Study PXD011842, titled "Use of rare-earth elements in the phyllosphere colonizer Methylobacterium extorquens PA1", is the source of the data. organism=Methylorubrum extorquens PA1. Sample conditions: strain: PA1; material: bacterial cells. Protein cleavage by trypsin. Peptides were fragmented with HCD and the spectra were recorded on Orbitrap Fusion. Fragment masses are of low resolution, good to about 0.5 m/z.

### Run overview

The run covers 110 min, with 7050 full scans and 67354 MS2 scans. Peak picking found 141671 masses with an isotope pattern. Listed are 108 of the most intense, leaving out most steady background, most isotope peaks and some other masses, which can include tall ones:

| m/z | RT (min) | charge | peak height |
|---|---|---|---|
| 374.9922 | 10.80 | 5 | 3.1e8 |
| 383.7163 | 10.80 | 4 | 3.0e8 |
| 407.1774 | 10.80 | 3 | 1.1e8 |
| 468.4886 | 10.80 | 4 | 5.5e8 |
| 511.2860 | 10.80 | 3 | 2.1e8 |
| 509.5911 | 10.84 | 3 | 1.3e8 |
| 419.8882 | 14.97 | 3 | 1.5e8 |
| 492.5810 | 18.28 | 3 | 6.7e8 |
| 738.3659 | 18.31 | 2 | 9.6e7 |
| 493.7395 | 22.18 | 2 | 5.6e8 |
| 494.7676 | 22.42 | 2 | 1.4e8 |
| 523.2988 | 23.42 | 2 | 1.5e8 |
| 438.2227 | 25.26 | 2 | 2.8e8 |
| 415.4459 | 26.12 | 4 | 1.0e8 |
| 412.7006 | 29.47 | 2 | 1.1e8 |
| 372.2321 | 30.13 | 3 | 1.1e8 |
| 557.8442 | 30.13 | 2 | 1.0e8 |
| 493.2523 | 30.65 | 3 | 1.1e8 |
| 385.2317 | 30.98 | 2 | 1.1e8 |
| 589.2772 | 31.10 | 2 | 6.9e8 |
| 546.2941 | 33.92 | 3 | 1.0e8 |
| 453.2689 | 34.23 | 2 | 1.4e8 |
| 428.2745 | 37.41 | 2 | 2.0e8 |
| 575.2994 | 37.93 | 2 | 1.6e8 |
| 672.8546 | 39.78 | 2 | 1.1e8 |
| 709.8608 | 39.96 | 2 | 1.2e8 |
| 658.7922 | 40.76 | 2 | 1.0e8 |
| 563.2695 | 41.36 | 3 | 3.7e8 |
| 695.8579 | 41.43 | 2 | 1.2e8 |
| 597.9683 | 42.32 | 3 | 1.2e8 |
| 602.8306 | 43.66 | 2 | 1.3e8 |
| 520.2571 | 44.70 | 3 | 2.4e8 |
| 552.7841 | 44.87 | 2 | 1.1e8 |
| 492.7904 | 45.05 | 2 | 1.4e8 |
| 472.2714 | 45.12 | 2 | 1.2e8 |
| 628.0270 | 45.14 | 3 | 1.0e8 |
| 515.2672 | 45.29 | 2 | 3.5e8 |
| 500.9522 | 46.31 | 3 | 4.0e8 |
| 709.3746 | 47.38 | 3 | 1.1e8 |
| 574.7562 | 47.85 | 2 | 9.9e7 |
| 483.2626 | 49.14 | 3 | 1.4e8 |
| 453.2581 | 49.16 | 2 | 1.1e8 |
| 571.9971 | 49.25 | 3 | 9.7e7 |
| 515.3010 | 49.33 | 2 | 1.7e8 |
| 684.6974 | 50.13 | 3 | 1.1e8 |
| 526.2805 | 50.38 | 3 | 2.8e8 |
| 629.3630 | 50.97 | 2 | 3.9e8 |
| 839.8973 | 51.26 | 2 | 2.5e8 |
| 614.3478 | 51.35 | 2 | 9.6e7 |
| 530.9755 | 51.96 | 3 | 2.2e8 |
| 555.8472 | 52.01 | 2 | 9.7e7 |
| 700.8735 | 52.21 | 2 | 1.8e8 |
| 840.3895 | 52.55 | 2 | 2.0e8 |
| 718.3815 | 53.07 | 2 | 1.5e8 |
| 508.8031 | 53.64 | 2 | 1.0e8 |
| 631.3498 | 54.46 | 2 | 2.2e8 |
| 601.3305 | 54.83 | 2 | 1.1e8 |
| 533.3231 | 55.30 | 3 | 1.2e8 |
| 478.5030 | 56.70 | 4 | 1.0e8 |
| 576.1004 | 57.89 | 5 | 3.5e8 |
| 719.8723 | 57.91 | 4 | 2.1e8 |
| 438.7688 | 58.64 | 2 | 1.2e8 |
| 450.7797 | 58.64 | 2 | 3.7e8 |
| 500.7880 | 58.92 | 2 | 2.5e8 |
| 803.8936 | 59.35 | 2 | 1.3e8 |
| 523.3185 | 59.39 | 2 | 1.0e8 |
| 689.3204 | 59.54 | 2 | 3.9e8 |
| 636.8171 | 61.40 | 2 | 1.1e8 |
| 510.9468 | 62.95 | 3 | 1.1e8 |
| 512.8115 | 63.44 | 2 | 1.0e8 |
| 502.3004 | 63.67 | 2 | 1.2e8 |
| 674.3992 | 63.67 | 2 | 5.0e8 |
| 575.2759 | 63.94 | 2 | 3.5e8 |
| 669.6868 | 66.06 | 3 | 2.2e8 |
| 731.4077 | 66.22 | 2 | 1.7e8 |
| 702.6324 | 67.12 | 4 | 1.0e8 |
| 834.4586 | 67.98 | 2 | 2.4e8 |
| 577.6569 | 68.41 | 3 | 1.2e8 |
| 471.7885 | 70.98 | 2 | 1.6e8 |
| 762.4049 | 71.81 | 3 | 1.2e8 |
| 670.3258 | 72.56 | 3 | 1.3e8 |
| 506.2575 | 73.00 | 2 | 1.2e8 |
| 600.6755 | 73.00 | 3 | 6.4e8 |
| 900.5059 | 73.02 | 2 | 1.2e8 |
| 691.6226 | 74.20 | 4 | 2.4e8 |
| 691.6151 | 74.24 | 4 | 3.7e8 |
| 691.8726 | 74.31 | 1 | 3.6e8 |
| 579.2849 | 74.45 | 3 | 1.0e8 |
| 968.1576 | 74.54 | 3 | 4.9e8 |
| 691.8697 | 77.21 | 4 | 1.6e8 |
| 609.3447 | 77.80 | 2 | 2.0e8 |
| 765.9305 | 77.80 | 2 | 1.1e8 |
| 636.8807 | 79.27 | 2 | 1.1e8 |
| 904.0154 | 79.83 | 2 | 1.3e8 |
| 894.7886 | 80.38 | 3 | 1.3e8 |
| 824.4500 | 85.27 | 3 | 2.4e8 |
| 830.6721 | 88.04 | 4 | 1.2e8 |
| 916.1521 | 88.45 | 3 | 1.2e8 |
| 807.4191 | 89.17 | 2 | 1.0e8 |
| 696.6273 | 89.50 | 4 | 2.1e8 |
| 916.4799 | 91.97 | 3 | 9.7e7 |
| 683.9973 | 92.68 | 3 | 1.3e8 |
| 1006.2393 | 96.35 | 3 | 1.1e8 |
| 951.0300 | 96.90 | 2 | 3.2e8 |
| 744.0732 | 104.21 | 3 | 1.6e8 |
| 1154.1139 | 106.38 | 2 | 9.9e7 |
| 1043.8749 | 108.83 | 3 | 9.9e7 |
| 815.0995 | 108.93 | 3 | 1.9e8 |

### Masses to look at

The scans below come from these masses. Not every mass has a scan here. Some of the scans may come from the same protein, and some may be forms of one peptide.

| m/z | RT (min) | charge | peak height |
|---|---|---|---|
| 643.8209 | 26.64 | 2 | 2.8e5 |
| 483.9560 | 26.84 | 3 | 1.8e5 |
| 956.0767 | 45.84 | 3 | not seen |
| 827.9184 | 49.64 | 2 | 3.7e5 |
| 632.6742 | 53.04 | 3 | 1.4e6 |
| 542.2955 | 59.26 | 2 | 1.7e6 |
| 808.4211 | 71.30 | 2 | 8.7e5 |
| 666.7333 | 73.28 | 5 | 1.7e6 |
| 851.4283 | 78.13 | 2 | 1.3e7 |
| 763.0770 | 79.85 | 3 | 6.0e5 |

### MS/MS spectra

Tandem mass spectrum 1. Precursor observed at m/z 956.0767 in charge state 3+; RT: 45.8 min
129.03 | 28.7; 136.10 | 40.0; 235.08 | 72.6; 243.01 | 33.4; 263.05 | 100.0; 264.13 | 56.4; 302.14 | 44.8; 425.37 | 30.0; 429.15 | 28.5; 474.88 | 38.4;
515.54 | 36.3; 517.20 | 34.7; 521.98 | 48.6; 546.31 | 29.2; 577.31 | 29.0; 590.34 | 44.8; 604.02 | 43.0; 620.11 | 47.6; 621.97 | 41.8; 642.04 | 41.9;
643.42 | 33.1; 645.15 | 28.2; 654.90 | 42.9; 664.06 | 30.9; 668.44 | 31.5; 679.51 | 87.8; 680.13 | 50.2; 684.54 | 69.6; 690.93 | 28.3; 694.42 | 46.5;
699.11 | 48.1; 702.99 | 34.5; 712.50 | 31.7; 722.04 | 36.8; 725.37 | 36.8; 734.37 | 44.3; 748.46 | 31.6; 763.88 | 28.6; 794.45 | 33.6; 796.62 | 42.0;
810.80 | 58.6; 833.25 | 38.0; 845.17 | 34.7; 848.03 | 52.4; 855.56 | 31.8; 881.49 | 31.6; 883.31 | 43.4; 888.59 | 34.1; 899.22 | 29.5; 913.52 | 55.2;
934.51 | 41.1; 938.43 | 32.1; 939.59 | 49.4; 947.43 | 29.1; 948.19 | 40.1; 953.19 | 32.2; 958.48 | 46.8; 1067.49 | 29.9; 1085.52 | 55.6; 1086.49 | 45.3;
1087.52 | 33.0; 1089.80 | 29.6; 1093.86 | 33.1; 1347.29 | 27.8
Assigned peaks: b14^2 = 679.51, y10 = 1085.52, y10 iso1 = 1086.49, y7 = 794.45, y10-H2O = 1067.49
Sequences that fit:
* DKAPETDSADAAANGAGPAAPPPEETDDDA (confidence 85%)
* something unlisted (confidence 15%)

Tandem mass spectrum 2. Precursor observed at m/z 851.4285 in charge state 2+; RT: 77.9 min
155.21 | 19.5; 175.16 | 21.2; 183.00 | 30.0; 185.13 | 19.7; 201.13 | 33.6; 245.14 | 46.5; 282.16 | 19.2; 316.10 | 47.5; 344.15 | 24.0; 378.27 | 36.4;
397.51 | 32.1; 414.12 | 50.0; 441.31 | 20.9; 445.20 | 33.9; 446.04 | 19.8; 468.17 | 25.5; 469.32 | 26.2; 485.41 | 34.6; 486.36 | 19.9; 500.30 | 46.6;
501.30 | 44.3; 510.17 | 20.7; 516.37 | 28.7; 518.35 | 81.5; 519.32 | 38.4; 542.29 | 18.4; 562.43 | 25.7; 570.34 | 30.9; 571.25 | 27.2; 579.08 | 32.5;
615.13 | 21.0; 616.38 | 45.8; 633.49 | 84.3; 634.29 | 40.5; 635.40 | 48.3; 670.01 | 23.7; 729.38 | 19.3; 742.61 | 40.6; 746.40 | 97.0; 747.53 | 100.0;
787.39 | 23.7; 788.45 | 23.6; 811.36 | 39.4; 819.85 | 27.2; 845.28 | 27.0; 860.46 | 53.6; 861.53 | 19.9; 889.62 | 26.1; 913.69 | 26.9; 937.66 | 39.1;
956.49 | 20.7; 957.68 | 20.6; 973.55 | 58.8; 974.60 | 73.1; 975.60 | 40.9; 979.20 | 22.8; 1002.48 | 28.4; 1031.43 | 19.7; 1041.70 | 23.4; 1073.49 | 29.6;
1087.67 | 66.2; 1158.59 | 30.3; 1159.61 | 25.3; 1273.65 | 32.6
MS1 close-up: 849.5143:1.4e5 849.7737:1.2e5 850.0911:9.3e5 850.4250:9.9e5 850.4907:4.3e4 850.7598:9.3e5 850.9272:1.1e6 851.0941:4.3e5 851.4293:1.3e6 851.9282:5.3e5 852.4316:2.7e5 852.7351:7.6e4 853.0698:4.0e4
Assigned peaks: y7 = 746.40, y6 = 633.49, y5 = 518.35, y9 = 973.55, y5 iso1 = 519.32, b2 = 201.13, b2-H2O = 183.00, y1 = 175.16, y9-NH3 = 956.49, y7-NH3 = 729.38, b3-H2O = 282.16
Sequences that fit:
* EAVDEALNLLDSGQAR at M+1 (confidence 90%)

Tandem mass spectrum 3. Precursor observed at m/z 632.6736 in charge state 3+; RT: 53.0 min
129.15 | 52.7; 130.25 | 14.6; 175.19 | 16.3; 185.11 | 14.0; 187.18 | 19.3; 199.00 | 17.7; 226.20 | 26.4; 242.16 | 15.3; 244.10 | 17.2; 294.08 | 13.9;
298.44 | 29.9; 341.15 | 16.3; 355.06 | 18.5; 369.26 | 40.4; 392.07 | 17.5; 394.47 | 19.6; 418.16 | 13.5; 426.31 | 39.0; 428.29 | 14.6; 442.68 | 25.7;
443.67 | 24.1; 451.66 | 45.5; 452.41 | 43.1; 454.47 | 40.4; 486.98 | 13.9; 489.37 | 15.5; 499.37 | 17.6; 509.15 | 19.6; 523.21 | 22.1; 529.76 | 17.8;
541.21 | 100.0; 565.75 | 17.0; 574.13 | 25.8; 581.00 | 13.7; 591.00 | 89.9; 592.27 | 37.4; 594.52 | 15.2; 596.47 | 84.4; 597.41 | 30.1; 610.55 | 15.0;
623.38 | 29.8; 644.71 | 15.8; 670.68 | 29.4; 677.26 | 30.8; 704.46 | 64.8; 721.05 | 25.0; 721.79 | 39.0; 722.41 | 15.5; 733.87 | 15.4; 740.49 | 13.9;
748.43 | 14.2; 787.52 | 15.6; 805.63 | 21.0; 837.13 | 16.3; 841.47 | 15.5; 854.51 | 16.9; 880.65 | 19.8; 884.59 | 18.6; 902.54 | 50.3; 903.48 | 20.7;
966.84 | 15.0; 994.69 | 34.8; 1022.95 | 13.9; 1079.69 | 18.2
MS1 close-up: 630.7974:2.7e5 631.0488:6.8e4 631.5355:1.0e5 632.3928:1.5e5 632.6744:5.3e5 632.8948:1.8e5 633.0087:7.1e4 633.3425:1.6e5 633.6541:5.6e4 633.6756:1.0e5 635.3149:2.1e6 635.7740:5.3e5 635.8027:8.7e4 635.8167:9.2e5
Assigned peaks: y6 = 704.46, y8 = 902.54, b4 = 454.47, y14^2 = 721.79, b10 = 994.69, y7 = 805.63, y8 iso1 = 903.48, y1 = 175.19, y7-H2O = 787.52, b2 = 242.16
Sequences that fit:
* LKLVPGAEADPTLSEAER (confidence 99%)

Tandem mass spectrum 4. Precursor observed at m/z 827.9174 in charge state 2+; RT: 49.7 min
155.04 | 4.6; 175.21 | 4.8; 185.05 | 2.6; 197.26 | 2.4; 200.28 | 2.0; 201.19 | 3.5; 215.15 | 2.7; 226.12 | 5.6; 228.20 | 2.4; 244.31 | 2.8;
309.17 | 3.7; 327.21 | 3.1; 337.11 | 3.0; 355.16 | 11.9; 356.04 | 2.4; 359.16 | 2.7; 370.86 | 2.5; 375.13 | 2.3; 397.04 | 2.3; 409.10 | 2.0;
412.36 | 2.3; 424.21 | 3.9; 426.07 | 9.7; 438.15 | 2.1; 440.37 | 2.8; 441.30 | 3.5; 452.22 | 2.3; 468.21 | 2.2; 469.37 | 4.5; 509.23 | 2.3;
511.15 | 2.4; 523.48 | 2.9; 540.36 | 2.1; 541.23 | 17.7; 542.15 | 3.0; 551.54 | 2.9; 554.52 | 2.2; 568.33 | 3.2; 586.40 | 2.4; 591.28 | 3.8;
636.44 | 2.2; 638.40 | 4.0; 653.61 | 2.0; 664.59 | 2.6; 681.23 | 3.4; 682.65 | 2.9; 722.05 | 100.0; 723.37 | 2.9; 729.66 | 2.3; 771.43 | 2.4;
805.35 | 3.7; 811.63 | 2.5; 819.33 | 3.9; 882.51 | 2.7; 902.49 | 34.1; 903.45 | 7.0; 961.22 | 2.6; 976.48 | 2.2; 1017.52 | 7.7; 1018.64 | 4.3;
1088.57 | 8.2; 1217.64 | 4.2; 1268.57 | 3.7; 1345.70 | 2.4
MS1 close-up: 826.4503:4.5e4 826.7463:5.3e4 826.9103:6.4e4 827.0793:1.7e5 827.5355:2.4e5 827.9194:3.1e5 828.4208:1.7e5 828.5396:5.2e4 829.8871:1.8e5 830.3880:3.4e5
Against scan 3, this peptide measures about 241.18 Da lighter. Shared peaks include scan 3's y1, y7, y8 and y14^2.
Assigned peaks: y14^2 = 722.05, y8 = 902.49, y10 = 1088.57, y9 = 1017.52, y8 iso1 = 903.45, y1 = 175.21, y9 iso1 = 1018.64, y11 = 1217.64, b7 = 638.40, y5 = 591.28, y7 = 805.35, y13 = 1345.70, y15^2 = 771.43, y3 = 375.13
Sequences that fit:
* LVPGAEADPTLSEAER (confidence 99%)

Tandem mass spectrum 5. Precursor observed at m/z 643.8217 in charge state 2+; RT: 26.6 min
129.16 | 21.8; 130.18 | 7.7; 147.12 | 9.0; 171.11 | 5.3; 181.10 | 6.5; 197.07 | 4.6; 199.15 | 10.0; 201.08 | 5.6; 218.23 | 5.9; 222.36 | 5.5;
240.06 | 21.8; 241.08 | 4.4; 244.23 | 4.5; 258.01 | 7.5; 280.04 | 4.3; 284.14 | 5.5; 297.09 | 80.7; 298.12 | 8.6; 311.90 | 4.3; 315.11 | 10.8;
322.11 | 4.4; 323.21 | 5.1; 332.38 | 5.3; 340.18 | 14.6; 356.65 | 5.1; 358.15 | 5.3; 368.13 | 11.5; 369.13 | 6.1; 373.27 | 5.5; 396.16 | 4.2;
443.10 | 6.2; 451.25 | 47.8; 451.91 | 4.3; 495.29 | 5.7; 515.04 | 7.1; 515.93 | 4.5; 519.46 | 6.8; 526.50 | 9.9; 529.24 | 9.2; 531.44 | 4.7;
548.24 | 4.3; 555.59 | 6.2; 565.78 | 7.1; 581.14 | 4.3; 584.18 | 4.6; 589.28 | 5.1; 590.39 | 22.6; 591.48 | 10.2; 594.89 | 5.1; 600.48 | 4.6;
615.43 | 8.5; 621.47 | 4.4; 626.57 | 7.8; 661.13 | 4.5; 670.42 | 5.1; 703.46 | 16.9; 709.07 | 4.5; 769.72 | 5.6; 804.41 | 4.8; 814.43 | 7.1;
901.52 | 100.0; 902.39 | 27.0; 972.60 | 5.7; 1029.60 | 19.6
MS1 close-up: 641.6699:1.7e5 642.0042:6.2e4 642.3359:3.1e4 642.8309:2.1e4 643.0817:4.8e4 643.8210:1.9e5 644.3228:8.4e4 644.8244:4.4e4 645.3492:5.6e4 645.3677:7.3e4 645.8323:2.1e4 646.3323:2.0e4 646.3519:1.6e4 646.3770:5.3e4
Assigned peaks: y8 = 901.52, b3-H2O = 297.09, y8^2 = 451.25, y8 iso1 = 902.39, y5 = 590.39, b2-H2O = 240.06, y10 = 1029.60, y6 = 703.46, b4-H2O = 368.13, b3 = 315.11, y5 iso1 = 591.48, y9 = 972.60, y3-NH3 = 373.27, a4 = 358.15, y7 = 804.41
Sequences that fit:
* EQGAPTLAENTR (confidence 99%)

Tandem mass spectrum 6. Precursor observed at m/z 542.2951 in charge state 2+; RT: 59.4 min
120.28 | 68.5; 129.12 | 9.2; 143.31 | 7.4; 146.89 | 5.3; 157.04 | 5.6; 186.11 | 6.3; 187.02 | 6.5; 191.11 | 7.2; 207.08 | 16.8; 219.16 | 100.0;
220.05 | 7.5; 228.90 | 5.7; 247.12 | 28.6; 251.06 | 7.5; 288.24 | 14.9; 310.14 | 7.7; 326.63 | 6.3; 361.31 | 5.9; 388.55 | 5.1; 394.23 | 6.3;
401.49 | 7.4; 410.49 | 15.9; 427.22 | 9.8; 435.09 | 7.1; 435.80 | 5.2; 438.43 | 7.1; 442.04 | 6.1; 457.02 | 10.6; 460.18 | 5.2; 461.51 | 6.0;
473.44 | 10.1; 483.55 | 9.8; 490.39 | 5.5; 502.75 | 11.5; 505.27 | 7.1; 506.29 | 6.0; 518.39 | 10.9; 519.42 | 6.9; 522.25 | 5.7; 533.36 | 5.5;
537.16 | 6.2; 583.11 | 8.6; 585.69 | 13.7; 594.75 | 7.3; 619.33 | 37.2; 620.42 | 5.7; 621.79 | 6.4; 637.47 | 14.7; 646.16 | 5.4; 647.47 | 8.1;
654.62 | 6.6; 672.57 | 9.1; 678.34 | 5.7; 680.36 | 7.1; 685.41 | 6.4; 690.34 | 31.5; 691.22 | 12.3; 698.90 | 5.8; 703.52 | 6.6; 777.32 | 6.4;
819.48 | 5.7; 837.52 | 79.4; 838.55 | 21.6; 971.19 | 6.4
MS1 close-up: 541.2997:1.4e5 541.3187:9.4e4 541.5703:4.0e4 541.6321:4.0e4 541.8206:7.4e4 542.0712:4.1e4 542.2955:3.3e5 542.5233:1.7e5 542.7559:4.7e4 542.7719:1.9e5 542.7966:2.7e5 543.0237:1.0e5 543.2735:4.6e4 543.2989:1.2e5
Assigned peaks: a2 = 219.16, y7 = 837.52, y5 = 619.33, y6 = 690.34, b2 = 247.12, y7 iso1 = 838.55, y2 = 288.24, y6 iso1 = 691.22, y4 = 518.39, y5^2 = 310.14, b3 = 394.23, y5 iso1 = 620.42, y7-H2O = 819.48, y1-H2O = 157.04, precursor-H2O^2 = 533.36
Sequences that fit:
* FVFATTEIR (confidence 99%)

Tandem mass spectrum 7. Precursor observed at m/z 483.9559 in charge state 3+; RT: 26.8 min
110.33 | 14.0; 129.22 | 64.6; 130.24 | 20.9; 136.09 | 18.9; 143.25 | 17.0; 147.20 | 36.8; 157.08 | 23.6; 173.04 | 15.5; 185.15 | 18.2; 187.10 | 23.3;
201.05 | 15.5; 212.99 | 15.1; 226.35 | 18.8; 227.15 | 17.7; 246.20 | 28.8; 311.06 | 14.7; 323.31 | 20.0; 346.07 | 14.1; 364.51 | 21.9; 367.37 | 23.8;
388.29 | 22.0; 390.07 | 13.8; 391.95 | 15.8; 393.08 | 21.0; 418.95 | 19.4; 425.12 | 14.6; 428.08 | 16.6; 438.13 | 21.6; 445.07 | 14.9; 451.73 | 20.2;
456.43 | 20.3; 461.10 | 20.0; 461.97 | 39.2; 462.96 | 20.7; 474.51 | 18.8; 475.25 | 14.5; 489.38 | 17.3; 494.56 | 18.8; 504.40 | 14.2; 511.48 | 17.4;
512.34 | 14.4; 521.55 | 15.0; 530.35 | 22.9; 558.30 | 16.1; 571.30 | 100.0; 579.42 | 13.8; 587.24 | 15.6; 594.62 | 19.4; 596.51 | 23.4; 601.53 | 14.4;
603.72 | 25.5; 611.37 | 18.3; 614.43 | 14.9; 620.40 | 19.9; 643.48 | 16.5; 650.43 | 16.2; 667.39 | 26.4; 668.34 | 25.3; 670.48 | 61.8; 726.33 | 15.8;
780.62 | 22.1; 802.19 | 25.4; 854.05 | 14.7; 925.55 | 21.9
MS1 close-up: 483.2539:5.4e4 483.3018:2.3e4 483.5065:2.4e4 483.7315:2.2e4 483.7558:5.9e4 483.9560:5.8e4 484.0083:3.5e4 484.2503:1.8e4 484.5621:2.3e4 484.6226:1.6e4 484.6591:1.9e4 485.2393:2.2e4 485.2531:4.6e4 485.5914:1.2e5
Assigned peaks: b5 = 571.30, a1 or y1-H2O = 129.22, b6 = 670.48, y1 = 147.20, y5 = 596.51, y7 = 780.62, y3 = 388.29, b9 = 925.55, b4 = 456.43, b8-H2O^2 = 418.95, b8^2 = 428.08, y5-NH3 or b11-H2O^2 = 579.42
Sequences that fit:
* RVEADVLAAHLKK (confidence 99%)

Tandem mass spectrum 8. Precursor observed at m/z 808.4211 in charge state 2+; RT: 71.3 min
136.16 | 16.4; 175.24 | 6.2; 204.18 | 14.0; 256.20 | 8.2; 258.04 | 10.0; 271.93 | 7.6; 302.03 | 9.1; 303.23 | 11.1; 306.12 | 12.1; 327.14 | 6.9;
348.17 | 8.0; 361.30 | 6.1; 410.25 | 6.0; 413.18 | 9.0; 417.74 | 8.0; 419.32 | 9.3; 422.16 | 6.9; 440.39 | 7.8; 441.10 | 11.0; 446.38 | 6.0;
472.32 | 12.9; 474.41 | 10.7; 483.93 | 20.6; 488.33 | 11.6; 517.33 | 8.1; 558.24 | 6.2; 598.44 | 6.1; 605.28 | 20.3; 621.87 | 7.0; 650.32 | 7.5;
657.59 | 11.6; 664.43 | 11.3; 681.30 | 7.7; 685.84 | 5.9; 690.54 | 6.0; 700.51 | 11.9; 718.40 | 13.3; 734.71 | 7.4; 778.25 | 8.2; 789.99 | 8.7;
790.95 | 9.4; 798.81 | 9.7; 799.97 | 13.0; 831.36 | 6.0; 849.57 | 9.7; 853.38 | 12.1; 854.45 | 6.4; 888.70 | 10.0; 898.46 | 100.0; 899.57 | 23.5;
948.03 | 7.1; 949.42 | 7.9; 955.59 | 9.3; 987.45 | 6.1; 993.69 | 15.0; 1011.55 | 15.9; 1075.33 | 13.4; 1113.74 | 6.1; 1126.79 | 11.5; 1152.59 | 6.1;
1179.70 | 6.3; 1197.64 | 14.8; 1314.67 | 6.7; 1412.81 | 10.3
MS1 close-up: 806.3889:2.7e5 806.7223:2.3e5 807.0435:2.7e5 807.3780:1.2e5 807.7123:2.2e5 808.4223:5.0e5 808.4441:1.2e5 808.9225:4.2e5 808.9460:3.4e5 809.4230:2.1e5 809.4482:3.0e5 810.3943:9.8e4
Assigned peaks: y8 = 898.46, y8 iso1 = 899.57, b6 = 605.28, imm(Y) = 136.16, y9 = 1011.55, y11 = 1197.64, b7 = 718.40, b5-H2O = 472.32, y6 or b7-H2O = 700.51, y4 = 488.33, b4 = 419.32, b3 = 348.17, y11-H2O = 1179.70, y1 = 175.24
Sequences that fit:
* LAYAADLPTPDEALR (confidence 99%)

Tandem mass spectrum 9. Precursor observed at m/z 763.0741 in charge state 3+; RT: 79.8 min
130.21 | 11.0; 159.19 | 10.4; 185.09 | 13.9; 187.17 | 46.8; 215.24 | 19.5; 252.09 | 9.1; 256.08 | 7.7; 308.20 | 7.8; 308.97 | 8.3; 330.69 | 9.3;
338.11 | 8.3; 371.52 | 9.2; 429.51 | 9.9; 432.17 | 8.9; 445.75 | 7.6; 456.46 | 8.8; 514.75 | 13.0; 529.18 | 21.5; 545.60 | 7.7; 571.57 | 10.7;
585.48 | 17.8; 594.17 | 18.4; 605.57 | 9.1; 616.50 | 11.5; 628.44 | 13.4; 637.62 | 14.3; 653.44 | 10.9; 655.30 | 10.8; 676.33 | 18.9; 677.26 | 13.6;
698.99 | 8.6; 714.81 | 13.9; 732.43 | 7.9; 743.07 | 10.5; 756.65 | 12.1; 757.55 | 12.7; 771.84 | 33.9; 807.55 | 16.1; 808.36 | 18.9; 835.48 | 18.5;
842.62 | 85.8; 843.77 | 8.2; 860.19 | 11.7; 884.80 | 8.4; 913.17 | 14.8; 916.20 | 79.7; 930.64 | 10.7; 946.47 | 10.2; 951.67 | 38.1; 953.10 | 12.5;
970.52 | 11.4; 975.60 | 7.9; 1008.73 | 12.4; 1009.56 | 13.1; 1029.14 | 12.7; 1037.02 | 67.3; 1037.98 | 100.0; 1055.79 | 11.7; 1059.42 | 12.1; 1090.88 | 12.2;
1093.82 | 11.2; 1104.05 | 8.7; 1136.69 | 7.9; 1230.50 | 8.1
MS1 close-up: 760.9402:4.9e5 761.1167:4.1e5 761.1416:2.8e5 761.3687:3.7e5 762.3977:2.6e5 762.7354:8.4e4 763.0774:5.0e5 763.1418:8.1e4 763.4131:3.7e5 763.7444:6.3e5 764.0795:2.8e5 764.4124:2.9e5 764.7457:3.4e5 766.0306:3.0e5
Assigned peaks: y15^2 = 842.62, y16^2 = 916.20, y19^2 = 1037.02, a2 = 187.17, y17^2 = 951.67, y13^2 = 771.84, b2 = 215.24, y6 = 676.33, y12^2 = 714.81, y13^3 = 514.75, y18^2 = 1008.73, y20^2 = 1093.82, imm(W) = 159.19, y4 = 432.17, y2-H2O = 256.08, y5 = 545.60
Sequences that fit:
* TLGNAFAANRIPQAWMLTGVR (confidence 99%)

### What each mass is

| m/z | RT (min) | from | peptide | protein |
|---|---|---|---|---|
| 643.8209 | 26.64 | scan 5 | EQGAPTLAENTR | dnaX |
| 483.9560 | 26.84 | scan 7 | RVEADVLAAHLKK | dnaX |
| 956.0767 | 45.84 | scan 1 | DKAPETDSADAAANGAGPAAPPPEETDDDA | a variant or close relative of dnaX |
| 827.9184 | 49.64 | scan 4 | LVPGAEADPTLSEAER | dnaX |
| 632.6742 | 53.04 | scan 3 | LKLVPGAEADPTLSEAER | dnaX |
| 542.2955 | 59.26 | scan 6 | FVFATTEIR | dnaX |
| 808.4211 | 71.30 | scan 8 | LAYAADLPTPDEALR | dnaX |
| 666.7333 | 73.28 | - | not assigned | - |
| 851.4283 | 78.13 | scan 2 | EAVDEALNLLDSGQAR at M+1 | dapD |
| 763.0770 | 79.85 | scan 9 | TLGNAFAANRIPQAWMLTGVR | dnaX |

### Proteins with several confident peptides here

- Scans 1, 3, 4, 5, 6, 7, 8 and 9: 8 peptides of DNA polymerase III subunit gamma/tau (dnaX, A0AAX3WK65, Methylorubrum extorquens) or of its close relatives.